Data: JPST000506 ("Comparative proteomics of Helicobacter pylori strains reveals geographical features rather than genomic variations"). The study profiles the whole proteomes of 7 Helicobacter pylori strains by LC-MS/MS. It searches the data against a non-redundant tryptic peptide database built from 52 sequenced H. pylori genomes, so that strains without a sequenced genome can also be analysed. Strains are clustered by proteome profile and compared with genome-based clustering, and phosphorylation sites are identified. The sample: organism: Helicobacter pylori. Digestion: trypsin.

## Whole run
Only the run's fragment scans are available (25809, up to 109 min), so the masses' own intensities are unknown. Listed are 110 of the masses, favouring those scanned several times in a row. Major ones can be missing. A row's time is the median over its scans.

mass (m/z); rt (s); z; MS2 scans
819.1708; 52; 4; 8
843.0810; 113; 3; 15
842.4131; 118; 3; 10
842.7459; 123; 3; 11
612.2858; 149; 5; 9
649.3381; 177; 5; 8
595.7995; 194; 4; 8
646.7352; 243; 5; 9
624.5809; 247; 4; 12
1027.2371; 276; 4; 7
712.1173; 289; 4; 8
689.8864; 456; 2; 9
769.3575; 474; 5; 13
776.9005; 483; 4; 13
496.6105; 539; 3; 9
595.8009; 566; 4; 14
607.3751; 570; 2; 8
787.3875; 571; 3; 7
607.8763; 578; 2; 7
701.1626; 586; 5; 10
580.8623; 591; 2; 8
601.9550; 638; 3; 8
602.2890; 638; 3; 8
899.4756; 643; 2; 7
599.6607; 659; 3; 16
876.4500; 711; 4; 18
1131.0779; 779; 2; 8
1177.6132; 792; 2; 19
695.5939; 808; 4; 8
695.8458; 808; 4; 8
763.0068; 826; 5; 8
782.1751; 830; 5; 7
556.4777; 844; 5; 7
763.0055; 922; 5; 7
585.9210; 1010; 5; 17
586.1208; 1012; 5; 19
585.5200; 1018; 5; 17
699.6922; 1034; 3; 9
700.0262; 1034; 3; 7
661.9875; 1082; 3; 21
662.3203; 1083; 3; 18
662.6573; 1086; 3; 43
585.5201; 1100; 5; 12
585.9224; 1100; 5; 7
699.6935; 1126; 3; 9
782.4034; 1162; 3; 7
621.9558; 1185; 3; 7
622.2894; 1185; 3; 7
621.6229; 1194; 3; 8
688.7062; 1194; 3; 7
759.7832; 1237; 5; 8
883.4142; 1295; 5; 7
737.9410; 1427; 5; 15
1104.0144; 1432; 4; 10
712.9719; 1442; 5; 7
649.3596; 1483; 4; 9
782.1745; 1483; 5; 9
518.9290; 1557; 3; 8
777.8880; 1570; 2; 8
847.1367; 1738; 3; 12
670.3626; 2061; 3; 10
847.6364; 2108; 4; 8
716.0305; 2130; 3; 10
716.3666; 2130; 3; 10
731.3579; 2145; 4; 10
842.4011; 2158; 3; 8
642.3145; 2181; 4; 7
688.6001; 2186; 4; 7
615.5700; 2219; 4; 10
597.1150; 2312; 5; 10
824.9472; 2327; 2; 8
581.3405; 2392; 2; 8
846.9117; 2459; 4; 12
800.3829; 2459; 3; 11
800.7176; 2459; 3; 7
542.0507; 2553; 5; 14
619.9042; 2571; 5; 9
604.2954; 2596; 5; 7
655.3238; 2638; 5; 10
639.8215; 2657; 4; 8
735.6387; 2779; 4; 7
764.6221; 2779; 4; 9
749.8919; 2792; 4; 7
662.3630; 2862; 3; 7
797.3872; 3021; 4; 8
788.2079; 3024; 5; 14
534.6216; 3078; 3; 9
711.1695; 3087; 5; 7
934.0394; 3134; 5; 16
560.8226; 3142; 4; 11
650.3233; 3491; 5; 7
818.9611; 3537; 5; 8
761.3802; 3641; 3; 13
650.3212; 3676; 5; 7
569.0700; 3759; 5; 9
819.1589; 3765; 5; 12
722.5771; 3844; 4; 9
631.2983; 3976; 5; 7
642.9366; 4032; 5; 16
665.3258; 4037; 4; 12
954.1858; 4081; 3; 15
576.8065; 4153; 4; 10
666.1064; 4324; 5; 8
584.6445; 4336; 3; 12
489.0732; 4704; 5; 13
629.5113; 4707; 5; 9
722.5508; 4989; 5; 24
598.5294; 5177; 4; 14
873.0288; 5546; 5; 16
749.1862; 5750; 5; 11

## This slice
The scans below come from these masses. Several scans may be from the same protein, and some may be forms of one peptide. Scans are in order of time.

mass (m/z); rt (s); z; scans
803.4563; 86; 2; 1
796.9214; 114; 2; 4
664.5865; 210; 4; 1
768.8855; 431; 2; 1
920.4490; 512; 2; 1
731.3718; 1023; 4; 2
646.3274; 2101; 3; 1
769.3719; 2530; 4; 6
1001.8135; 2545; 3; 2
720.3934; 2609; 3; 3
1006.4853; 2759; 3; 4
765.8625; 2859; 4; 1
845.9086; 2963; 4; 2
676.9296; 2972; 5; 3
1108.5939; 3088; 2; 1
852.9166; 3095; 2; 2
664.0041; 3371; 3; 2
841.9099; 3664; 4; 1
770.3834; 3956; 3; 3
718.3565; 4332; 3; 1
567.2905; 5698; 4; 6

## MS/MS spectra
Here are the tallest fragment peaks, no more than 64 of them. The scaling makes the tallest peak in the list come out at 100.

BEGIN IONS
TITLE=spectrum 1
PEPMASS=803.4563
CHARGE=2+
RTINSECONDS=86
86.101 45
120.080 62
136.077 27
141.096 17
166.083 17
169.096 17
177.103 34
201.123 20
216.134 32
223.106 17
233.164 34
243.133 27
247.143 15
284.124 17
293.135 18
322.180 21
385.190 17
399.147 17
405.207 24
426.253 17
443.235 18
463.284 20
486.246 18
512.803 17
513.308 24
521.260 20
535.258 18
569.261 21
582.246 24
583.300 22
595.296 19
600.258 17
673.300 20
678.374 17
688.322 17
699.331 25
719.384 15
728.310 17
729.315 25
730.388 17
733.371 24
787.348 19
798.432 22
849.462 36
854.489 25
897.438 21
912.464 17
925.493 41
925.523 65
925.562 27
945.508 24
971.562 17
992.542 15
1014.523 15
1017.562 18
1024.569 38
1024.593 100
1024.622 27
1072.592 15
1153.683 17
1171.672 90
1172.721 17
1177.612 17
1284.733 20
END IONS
Fragment assignments: y1 (166.083), y2 (223.106), y3 (322.180), b8 (854.489), b9 (925.523), b10 (1024.593), b10++ (512.803), b11 (1171.672), b12 (1284.733), int(PESVAV) (583.300), F immonium (120.080)
ID: LLSKPESVAVFIVGF
Confidence: 90%
Source protein: HaeIII family restriction endonuclease (HGK51_04155, A0ABD7CDD4)

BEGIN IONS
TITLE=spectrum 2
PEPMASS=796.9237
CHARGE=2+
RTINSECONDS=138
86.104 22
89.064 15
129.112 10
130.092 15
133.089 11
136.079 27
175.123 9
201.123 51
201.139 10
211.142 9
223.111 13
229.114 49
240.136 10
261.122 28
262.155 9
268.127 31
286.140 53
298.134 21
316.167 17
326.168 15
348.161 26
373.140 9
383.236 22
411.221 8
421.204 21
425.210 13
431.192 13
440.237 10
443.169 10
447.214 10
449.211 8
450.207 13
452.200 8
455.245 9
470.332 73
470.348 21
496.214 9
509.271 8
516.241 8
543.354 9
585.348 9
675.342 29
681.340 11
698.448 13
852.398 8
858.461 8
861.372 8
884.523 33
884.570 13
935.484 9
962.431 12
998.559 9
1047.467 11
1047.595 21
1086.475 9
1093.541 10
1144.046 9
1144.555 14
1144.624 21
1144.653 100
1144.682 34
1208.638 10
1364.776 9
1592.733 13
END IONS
Fragment assignments: y4 (470.332), y6 (698.448), y9 (1047.595), y10 (1144.653), b2 (229.114), b3 (286.140), b4 (449.211), b3-H2O (268.127), b4-H2O (431.192), a2 (201.123), a4 (421.204), int(IDP) (326.168)
ID: DLGYPYSVIDPLLK
Confidence: 90%
Source protein: NH(3)-dependent NAD(+) synthetase (nadE, O25096)

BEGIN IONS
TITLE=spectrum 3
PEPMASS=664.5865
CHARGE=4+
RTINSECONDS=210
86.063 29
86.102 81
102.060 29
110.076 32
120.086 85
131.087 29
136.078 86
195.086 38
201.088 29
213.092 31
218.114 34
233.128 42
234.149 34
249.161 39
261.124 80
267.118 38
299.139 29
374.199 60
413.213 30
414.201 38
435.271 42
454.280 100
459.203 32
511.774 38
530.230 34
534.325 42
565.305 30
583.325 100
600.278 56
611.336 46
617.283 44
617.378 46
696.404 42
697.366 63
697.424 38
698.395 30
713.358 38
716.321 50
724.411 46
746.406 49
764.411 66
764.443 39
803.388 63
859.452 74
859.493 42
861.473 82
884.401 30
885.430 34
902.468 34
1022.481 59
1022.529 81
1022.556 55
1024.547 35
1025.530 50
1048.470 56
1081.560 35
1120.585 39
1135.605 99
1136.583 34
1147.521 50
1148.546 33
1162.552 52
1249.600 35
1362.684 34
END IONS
Fragment assignments: y4 (454.280), y5 (583.325), y6 (696.404), y7 (859.452), y8 (1022.529), y8++ (511.774), y9 (1135.605), b10 (1048.470), b11 (1147.521), y5-H2O (565.305), y11-H2O++ (697.366), y12-NH3++ (746.406), b4-H2O (414.201), a2 (218.114), Y immonium (136.078)
ID: [Carbamidomethyl]-TSSVAYSHASVPYLLYYLEHGLK
Confidence: 30%
Source protein: Alanine dehydrogenase 1 (F7218_02770, A0A7K1NZG6), if the peptide is right

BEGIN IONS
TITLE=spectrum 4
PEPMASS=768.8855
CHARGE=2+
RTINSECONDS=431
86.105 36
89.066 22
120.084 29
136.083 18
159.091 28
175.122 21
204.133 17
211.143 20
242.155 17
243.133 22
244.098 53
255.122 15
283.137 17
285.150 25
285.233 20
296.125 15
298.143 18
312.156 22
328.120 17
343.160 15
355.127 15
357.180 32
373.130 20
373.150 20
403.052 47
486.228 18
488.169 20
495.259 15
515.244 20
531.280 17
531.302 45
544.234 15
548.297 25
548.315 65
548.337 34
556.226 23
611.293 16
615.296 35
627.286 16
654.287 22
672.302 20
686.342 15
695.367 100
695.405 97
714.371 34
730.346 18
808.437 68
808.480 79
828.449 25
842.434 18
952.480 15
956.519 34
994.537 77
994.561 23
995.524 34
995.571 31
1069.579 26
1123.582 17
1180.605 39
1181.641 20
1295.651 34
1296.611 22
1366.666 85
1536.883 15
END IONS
Fragment assignments: y1 (175.122), y4 (548.315), y5 (695.405), y6 (808.480), y7 (994.561), y8 (1123.582), y9 (1180.605), y10 (1295.651), y11 (1366.666), b3 (242.155), b4 (357.180), y4-NH3 (531.302), F immonium (120.084), W immonium (159.091)
ID: GIADGQ[Deamidated]WLFPIYR
Confidence: 98%
Source protein: Outer membrane beta-barrel protein HofC (hofC, A0A0T6M6C4)

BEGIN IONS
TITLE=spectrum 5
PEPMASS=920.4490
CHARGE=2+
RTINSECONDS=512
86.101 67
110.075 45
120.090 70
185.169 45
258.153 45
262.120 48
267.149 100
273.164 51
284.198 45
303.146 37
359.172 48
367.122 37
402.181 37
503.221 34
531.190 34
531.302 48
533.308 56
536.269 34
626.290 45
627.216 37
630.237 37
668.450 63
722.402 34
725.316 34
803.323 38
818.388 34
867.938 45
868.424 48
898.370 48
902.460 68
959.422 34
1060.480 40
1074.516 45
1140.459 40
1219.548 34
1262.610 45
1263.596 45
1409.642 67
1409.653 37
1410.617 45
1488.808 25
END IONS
Fragment assignments: y9 (902.460), y13 (1262.610), y14 (1409.653), b3 (284.198)
ID: IGIFFGTDSGNAEAIAEK
Confidence: 60%
Source protein: Flavodoxin (fldA, Q9ZK53), if the peptide is right

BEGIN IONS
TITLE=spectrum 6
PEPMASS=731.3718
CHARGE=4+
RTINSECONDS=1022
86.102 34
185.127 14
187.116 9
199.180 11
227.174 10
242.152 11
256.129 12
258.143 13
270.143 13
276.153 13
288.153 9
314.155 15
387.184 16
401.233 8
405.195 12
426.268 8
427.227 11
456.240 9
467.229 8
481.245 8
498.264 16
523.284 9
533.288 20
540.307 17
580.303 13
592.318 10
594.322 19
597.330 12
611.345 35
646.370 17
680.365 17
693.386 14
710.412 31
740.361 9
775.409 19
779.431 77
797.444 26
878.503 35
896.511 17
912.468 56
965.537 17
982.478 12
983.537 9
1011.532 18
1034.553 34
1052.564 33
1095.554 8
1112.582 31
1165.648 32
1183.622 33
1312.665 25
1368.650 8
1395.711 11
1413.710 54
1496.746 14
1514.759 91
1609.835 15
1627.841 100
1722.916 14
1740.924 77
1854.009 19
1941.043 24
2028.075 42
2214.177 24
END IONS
Fragment assignments: y2 (276.153), y3 (405.195), y4 (533.288), y6 (775.409), y2-H2O (258.143), y3-H2O (387.184), y9-H2O (1052.564), y10-H2O (1165.648), y12-NH3 (1395.711), y22-NH3++ (1183.622)
ID: TPPLMPLIGANPPPNDNIPTPLEKEEK
Confidence: 20%
Runners-up: AIGNAEIGNAEVIDVAKASKEQFNGFTK isolated at M+1 (10%)

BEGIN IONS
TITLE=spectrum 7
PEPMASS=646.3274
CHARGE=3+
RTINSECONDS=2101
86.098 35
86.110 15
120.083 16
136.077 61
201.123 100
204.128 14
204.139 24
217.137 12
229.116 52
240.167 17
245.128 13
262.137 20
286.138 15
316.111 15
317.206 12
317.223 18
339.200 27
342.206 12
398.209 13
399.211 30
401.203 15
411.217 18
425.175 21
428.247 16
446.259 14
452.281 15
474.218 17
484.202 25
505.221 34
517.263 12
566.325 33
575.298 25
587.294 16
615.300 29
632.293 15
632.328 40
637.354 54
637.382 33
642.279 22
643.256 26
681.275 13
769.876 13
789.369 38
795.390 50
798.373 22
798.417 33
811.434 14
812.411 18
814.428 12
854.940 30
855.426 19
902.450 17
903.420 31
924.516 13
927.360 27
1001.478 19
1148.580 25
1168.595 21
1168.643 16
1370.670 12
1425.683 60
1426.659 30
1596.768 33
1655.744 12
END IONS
Fragment assignments: y2 (262.137), y4 (505.221), y5 (642.279), y7 (902.450), y9 (1148.580), y12 (1425.683), y13++ (769.876), y15++ (854.940), b2 (229.116), b3 (342.206), a2 (201.123), L/I immonium (86.098), F immonium (120.083), Y immonium (136.077)
ID: DLLGIGGYFVLFHNEDK
Confidence: 99%
Source protein: Uncharacterized protein (EC574_04190, A0A438ZJB2)

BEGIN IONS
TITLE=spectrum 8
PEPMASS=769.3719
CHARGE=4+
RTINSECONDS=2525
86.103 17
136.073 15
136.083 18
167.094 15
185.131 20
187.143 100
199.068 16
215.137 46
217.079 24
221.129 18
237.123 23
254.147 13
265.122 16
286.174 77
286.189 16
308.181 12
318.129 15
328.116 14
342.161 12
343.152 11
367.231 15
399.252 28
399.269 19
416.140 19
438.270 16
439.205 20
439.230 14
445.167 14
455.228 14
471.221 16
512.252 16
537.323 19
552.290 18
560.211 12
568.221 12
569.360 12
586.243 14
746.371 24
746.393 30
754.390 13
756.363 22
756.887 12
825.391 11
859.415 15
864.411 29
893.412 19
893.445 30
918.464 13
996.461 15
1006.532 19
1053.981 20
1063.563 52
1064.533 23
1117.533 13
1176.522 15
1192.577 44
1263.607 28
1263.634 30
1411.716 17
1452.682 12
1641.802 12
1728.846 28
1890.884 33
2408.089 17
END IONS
Fragment assignments: y4 (552.290), y5 (746.371), y6 (893.445), y7 (1006.532), y8 (1063.563), y9 (1192.577), y10 (1263.634), y12++ (756.363), y14++ (864.411), y15 (1890.884), y16++ (996.461), y17++ (1053.981), b2 (215.137), b3 (286.174), b4 (399.252), a2 (187.143), int(SET) (318.129), int(GDQD) (416.140), Y immonium (136.073)
ID: TIALVGLGDQDTYSETFAEGIFH[Carbamidomethyl]IYEK
Confidence: 70%
Source protein: a variant or close relative of Flavodoxin (fldA, Q9ZK53), if the peptide is right

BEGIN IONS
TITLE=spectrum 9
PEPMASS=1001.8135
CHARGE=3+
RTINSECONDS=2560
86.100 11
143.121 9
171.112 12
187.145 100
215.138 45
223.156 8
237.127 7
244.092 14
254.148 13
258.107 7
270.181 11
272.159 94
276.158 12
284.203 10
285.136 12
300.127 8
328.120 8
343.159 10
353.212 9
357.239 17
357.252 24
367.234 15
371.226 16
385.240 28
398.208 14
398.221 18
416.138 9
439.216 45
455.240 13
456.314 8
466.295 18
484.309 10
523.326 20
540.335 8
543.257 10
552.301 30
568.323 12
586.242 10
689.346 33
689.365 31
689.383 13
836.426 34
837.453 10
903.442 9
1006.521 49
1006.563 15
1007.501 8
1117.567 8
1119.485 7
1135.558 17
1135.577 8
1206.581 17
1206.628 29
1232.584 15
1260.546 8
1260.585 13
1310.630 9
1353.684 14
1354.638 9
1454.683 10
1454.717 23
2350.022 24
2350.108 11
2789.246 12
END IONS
Fragment assignments: y2 (276.158), y3 (439.216), y4 (552.301), y5 (689.365), y6 (836.426), y8 (1006.521), y9 (1135.577), y10 (1206.628), y11 (1353.684), y12 (1454.717), y20 (2350.022), y22++ (1260.585), b2 (215.138), b3 (272.159), b4 (385.240), b5 (484.309), y9-H2O (1117.567), b3-H2O (254.148), b4-H2O (367.234), b5-H2O (466.295), b6-H2O (523.326), a2 (187.145), a5 (456.314), int(IG) (171.112), int(DQ) (244.092), int(AEG) (258.107), int(GLV) (270.181), int(GLGD) (343.159), int(GDQD) (416.138), int(GIFH) (455.240), int(HIYE) (543.257)
ID: TIGLVGLGDQDTYSETFAEGIFHIYEK
Confidence: 99%
Source protein: Flavodoxin (fldA, Q9ZK53)

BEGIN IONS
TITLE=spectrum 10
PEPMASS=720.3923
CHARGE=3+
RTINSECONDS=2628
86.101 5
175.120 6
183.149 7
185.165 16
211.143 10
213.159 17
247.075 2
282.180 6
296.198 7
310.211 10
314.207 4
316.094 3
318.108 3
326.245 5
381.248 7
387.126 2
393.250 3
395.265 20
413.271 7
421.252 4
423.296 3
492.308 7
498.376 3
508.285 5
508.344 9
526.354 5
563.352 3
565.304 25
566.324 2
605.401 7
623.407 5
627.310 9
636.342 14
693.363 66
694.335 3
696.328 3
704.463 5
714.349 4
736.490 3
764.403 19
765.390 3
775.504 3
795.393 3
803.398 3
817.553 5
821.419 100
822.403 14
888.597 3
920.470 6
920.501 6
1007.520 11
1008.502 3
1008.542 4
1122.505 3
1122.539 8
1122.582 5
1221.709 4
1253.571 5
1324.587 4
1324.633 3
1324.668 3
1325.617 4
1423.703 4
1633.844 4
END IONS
Fragment assignments: y1 (175.120), y3 (421.252), y4 (508.285), y5 (565.304), y6 (636.342), y7 (693.363), y8 (764.403), y9 (821.419), y10 (920.501), y11 (1007.520), y12 (1122.539), y13 (1253.571), y13++ (627.310), y14 (1324.633), y15 (1423.703), y17 (1633.844), b2 (213.159), b3 (326.245), b4 (413.271), b5 (526.354), b6 (623.407), b7 (736.490), y9-H2O (803.398), b4-H2O (395.265), b5-H2O (508.344), b6-H2O (605.401), b8-H2O (817.553), b9-H2O (888.597), b12-H2O (1221.709), a2 (185.165), int(LP-CO) (183.149), int(LP) (211.143), int(MD) (247.075), int(PLV) (310.211), int(LSL) (314.207), int(AMD) (318.108), int(PLVA) (381.248), int(LPLV) (423.296)
ID: LVLSLPLVAMDSVGAGAGSFVR
Confidence: 99%
Source protein: Hydantoinase/oxoprolinase family protein (HGK51_03390, A0ABD7CCN3)

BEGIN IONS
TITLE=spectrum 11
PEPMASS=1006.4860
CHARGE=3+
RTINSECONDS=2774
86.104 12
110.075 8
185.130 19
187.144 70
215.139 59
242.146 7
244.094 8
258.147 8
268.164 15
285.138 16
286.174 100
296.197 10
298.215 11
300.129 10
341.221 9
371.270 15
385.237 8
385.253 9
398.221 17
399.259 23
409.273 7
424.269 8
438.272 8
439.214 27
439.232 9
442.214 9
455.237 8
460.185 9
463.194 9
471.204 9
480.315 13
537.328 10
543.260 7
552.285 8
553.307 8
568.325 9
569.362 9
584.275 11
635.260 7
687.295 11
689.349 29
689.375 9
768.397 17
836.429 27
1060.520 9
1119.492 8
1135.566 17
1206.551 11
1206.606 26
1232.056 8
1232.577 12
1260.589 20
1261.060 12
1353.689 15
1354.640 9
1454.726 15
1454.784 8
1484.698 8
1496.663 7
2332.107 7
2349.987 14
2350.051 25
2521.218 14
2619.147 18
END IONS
Fragment assignments: y3 (439.214), y5 (689.349), y6 (836.429), y9 (1135.566), y10 (1206.606), y11 (1353.689), y12 (1454.726), y20 (2350.051), y21++ (1232.056), y22++ (1260.589), b2 (215.139), b3 (286.174), b4 (399.259), y2-H2O (258.147), b3-H2O (268.164), b5-H2O (480.315), a2 (187.144), int(IA) (185.130), int(DQ) (244.094), int(GIFH) (455.237)
ID: TIALVGLGDQDTYSETFAEGIFHIYEK
Confidence: 99%
Source protein: a variant or close relative of Flavodoxin (fldA, Q9ZK53)

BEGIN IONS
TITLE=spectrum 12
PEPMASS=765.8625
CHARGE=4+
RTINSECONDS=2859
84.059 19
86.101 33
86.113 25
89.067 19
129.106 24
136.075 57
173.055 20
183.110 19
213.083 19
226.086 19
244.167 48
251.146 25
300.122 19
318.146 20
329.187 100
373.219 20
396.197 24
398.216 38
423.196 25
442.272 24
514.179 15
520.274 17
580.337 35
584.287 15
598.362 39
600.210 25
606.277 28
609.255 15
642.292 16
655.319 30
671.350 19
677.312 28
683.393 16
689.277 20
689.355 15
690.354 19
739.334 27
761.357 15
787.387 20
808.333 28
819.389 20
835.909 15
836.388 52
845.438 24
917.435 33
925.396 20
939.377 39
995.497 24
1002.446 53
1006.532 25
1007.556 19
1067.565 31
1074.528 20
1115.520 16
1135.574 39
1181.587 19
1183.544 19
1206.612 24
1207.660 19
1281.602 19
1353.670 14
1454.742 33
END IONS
Fragment assignments: y5 (689.355), y8 (1006.532), y9 (1135.574), y10 (1206.612), y11 (1353.670), y12 (1454.742), y14++ (835.909), y15++ (917.435), b3 (329.187), b4 (442.272), b6 (598.362), y5-H2O (671.350), y6-NH3 (819.389), b6-H2O (580.337), int(IFH) (398.216), Y immonium (136.075)
ID: [Carbamyl]-TIALVGLGDQDTYSETFAEGIFHIYEK
Confidence: 40%
Source protein: a variant or close relative of Flavodoxin (fldA, Q9ZK53), if the peptide is right

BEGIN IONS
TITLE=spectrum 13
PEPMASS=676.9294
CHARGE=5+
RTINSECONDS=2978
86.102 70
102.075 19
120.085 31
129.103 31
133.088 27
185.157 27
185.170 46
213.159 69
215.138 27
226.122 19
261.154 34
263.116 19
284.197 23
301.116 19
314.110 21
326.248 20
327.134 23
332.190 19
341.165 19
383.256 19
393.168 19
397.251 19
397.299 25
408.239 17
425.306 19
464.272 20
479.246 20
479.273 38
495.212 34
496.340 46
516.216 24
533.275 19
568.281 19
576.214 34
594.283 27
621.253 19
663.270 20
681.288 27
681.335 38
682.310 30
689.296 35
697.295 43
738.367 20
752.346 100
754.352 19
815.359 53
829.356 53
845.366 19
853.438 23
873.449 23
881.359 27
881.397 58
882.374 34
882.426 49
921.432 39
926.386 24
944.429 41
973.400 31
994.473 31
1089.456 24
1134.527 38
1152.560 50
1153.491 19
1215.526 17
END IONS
Fragment assignments: y2 (261.154), y3 (332.190), y5 (594.283), y6++ (341.165), b2 (213.159), b3 (326.248), b4 (425.306), b5 (496.340), y1-H2O (129.103), y16-NH3++ (921.432)
ID: VILVAPTAGAGDLQTDWEDFLGTLESSDFANK
Confidence: 90%
Source protein: a variant or close relative of Flavodoxin (fldA, Q9ZK53)

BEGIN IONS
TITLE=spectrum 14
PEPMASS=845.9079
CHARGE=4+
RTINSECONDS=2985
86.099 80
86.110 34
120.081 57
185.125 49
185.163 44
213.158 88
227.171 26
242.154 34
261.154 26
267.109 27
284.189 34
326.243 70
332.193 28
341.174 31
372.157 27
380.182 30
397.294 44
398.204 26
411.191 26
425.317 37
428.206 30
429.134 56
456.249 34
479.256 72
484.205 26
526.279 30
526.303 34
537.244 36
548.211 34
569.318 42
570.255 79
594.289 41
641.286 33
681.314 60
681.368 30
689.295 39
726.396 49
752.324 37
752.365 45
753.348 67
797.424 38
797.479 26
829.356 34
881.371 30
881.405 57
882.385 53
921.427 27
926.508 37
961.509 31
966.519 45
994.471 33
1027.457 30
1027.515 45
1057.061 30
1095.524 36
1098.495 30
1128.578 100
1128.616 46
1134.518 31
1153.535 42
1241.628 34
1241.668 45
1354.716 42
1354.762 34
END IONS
Same neutral mass as scan 13, in a different charge state and at about the same time. Recurring here: that scan's b2, b3, b4, y2, y3 and y5.
Fragment assignments: y2 (261.154), y3 (332.193), y4 (479.256), y5 (594.289), y6 (681.314), b2 (213.158), b3 (326.243), b4 (425.317), y16-NH3++ (921.427), a2 (185.163), int(PTAGA) (398.204), L/I immonium (86.099), F immonium (120.081)
ID: VILVAPTAGAGDLQTDWEDFLGTLESSDFANK
Confidence: 90%
Source protein: a variant or close relative of Flavodoxin (fldA, Q9ZK53)

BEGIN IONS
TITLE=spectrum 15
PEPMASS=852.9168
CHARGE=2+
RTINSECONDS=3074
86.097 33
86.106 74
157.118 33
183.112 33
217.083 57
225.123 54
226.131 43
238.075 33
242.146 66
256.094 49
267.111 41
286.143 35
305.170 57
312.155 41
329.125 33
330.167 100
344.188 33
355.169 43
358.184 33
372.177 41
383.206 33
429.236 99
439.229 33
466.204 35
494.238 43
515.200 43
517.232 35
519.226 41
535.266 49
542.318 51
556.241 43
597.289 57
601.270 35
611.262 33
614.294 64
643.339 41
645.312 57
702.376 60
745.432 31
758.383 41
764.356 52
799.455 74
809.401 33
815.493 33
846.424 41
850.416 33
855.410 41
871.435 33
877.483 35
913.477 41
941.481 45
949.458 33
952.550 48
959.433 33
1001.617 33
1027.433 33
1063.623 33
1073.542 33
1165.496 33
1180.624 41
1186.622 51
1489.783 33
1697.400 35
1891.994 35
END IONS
Fragment assignments: b2 (217.083), b3 (330.167), b4 (429.236), b5 (542.318), b10 (1073.542), b11 (1186.622), b3-H2O (312.155), b8-NH3 (871.435), b9-H2O (941.481), L/I immonium (86.097)
ID: TDIVIQSMANILSGNE
Confidence: 90%
Source protein: DUF2018 family protein (BIZ48_00620, A0A1Q9JB95)

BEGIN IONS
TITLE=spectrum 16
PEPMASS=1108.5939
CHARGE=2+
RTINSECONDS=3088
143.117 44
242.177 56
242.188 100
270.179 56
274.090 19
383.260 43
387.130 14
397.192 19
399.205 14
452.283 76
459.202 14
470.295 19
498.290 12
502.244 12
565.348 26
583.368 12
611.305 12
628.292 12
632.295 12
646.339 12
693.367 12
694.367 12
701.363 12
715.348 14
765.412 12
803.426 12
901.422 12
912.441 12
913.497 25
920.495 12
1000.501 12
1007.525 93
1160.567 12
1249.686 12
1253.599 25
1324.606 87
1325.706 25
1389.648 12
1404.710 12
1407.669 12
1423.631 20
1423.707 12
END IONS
Fragment assignments: y7 (693.367), y10 (920.495), y11 (1007.525), y13 (1253.599), y14 (1324.606), y15 (1423.707), b2 (270.179), b3 (383.260), b4 (470.295), y9-H2O (803.426), b4-H2O (452.283), a1 (143.117), a2 (242.188)
ID: [Carbamidomethyl]-LVLSLPLVAMDSVGAGAGSFVR
Confidence: 40%
Source protein: Hydantoinase/oxoprolinase family protein (HGK51_03390, A0ABD7CCN3), if the peptide is right

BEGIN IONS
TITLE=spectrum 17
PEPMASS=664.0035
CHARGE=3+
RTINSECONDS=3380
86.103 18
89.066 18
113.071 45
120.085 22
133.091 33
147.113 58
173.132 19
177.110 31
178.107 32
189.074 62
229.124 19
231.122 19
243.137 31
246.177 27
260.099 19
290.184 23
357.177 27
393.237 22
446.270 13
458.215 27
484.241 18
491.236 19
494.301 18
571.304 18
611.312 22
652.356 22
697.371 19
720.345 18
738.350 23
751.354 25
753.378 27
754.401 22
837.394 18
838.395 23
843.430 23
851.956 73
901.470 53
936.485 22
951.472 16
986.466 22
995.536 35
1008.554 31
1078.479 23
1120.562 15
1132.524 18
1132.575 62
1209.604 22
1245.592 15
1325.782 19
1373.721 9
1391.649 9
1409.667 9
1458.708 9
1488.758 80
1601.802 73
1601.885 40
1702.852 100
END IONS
Fragment assignments: y1 (147.113), y2 (246.177), y4 (494.301), y8 (995.536), y9 (1132.575), y11 (1373.721), y12 (1488.758), y14 (1702.852), y14++ (851.956), y15++ (901.470), y14-NH3++ (843.430), int(LDQ) (357.177)
ID: GMVTLDQIHEIMQTFVK
Confidence: 99%
Source protein: 3-dehydroquinate dehydratase (aroQ, Q48255)

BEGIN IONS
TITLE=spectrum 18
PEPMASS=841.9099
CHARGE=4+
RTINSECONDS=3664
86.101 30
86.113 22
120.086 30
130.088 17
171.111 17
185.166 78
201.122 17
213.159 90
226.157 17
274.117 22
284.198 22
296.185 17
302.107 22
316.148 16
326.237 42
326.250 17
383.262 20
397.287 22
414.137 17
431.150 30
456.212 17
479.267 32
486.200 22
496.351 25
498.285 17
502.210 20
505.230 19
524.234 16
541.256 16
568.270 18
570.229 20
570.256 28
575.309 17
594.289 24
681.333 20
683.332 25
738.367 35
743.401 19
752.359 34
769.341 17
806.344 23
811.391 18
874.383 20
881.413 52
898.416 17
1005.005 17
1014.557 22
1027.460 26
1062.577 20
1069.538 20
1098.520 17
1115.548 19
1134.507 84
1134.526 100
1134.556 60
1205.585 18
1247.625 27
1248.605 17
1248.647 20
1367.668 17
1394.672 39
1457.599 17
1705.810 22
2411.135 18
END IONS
Fragment assignments: y4 (479.267), y5 (594.289), y6 (681.333), y7 (752.359), y8 (881.413), b2 (213.159), b5 (496.351), y1-NH3 (130.088), y11-H2O (1134.556), y11-NH3++ (568.270), y12-H2O (1247.625), y12-NH3 (1248.605), y13-H2O (1394.672), a2 (185.166), int(LVA) (284.198), int(EDFL) (505.230)
ID: VILVAPTAGAGDLQTDWEDFLGTLEASDFANK
Confidence: 60%
Source protein: Flavodoxin (fldA, Q9ZK53), if the peptide is right

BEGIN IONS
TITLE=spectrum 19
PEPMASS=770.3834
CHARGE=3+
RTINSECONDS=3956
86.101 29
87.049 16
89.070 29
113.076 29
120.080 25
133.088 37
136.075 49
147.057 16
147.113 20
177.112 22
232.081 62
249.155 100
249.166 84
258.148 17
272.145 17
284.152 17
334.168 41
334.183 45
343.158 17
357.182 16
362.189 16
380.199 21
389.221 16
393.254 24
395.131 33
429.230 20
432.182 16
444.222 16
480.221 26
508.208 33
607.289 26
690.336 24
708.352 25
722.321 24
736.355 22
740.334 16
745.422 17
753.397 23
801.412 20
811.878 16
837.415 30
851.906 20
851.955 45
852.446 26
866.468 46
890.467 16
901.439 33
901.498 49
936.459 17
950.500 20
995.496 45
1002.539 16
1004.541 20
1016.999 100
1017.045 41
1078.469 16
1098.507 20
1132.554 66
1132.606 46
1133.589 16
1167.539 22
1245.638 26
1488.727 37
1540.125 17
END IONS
Fragment assignments: y1 (147.113), y3 (393.254), y6 (753.397), y7 (866.468), y12 (1488.727), y13++ (801.412), y14++ (851.955), y17++ (995.496), b5 (607.289), b6 (708.352), b8 (936.459), y12-NH3++ (736.355), b6-H2O (690.336), F immonium (120.080), Y immonium (136.075)
ID: [Carbamyl]-LYGMVTLDQIHEIMQTFVK
Confidence: 50%
Source protein: 3-dehydroquinate dehydratase (aroQ, Q48255), if the peptide is right

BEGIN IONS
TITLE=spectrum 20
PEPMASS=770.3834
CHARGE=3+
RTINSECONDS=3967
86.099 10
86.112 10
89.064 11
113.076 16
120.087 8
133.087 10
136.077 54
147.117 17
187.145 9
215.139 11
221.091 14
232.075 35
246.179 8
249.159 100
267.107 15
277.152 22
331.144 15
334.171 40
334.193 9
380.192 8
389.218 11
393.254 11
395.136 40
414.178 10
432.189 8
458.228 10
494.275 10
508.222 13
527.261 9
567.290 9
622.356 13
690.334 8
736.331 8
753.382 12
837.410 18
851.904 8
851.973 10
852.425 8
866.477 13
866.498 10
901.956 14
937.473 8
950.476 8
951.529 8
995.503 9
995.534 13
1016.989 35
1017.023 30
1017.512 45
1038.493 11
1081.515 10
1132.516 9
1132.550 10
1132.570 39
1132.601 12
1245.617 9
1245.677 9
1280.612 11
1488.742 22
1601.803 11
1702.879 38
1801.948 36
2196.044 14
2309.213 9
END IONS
Fragment assignments: no ion series assigned
ID: unassigned

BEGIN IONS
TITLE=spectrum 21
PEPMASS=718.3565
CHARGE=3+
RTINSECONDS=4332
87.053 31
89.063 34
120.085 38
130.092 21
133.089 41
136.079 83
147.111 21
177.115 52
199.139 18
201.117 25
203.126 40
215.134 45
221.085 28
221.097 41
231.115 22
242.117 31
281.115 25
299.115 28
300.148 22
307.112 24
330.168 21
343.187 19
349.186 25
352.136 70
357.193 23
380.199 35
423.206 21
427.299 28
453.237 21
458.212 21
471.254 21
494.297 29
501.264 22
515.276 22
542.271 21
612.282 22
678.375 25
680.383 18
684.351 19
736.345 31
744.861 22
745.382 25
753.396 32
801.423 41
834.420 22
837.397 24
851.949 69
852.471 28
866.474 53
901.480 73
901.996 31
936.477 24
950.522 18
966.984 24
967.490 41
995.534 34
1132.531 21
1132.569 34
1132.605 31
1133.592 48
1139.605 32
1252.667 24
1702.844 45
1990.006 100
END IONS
Relative to scan 17, the neutral mass is about 163.06 Da heavier. Shared peaks include scan 17's y1, y4, y8, y9, y14++ and y15++.
Fragment assignments: y1 (147.111), y4 (494.297), y6 (753.396), y7 (866.474), y8 (995.534), y9 (1132.569), y13++ (801.423), y14++ (851.949), y15++ (901.480), y16++ (966.984), y17 (1990.006), b3 (352.136), int(TLD) (330.168), y16++ isotope (967.490)
ID: YGMVTLDQIHEIMQTFVK
Confidence: 99%
Source protein: 3-dehydroquinate dehydratase (aroQ, Q48255)

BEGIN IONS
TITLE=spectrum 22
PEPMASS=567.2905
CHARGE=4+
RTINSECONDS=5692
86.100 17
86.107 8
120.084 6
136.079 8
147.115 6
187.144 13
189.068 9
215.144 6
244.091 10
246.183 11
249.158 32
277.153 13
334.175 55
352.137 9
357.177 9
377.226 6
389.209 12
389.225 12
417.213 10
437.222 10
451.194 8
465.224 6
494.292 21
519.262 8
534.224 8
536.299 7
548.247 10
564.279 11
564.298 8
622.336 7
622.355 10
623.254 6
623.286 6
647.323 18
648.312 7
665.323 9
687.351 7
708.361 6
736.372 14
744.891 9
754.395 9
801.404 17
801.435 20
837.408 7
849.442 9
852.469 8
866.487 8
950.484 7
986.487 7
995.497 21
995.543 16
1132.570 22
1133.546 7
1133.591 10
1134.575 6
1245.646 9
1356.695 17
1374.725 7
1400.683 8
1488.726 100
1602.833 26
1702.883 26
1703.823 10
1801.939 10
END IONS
Compared with scan 21, the neutral mass is about 113.09 Da heavier. Shared peaks include scan 21's y1, y4, y7, y8, y9 and y13++. Moved by the same mass: scan 21's b3 to 465.224 (b4 here).
Fragment assignments: y1 (147.115), y2 (246.183), y4 (494.292), y5 (622.355), y7 (866.487), y8 (995.543), y9 (1132.570), y10 (1245.646), y12 (1488.726), y12++ (744.891), y13++ (801.435), y14 (1702.883), y15 (1801.939), y17++ (995.497), b2 (277.153), b3 (334.175), b4 (465.224), b5 (564.279), b6 (665.323), b10 (1134.575), b12 (1400.683), y6-NH3 (736.372), y7-NH3 (849.442), y11-NH3 (1356.695), y17-H2O++ (986.487), b6-H2O (647.323), a2 (249.158), a4 (437.222), int(GM) (189.068), int(DQ) (244.091), int(LDQ) (357.177), Y immonium (136.079)
ID: LYGMVTLDQIHEIMQTFVK
Confidence: 99%
Source protein: 3-dehydroquinate dehydratase (aroQ, Q48255)

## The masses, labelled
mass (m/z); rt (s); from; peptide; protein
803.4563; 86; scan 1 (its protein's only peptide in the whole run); LLSKPESVAVFIVGF; HaeIII family restriction endonuclease (A0ABD7CDD4) (rests on one peptide)
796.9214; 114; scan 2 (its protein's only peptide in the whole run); DLGYPYSVIDPLLK; nadE (rests on one peptide)
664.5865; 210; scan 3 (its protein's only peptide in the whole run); [Carbamidomethyl]-TSSVAYSHASVPYLLYYLEHGLK (only a guess); Alanine dehydrogenase 1 (A0A7K1NZG6), if the peptide is right (rests on one peptide)
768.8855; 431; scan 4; GIADGQ[Deamidated]WLFPIYR; hofC
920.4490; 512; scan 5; IGIFFGTDSGNAEAIAEK (uncertain); fldA, if the peptide is right
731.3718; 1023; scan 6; TPPLMPLIGANPPPNDNIPTPLEKEEK (only a guess); -
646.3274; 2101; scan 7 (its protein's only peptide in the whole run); DLLGIGGYFVLFHNEDK; Uncharacterized protein (A0A438ZJB2) (rests on one peptide)
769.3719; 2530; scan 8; TIALVGLGDQDTYSETFAEGIFH[Carbamidomethyl]IYEK (uncertain); a variant or close relative of fldA, if the peptide is right
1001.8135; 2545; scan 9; TIGLVGLGDQDTYSETFAEGIFHIYEK; fldA
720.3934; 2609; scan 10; LVLSLPLVAMDSVGAGAGSFVR; Hydantoinase/oxoprolinase family protein (A0ABD7CCN3)
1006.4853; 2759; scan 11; TIALVGLGDQDTYSETFAEGIFHIYEK; a variant or close relative of fldA
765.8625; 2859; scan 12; [Carbamyl]-TIALVGLGDQDTYSETFAEGIFHIYEK (only a guess); a variant or close relative of fldA, if the peptide is right
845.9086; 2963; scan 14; VILVAPTAGAGDLQTDWEDFLGTLESSDFANK; a variant or close relative of fldA
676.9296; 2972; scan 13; VILVAPTAGAGDLQTDWEDFLGTLESSDFANK; a variant or close relative of fldA
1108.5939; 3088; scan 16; [Carbamidomethyl]-LVLSLPLVAMDSVGAGAGSFVR (only a guess); Hydantoinase/oxoprolinase family protein (A0ABD7CCN3), if the peptide is right
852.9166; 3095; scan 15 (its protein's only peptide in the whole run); TDIVIQSMANILSGNE; DUF2018 family protein (A0A1Q9JB95) (rests on one peptide)
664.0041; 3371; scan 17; GMVTLDQIHEIMQTFVK; aroQ
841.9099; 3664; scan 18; VILVAPTAGAGDLQTDWEDFLGTLEASDFANK (uncertain); fldA, if the peptide is right
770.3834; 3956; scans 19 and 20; [Carbamyl]-LYGMVTLDQIHEIMQTFVK (only a guess); aroQ, if the peptide is right
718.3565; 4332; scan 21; YGMVTLDQIHEIMQTFVK; aroQ
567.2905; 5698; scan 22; LYGMVTLDQIHEIMQTFVK; aroQ

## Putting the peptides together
- Scans 9, 11, 13 and 14: 3 peptides of Flavodoxin (fldA, Q9ZK53) or of its close relatives. Scans 5, 8, 12 and 18 may belong here too.
- Scans 17, 21 and 22: 3 peptides of 3-dehydroquinate dehydratase (aroQ, Q48255). These scans cover residues 21-39 of its 167 residues. Scan 19 may belong here too.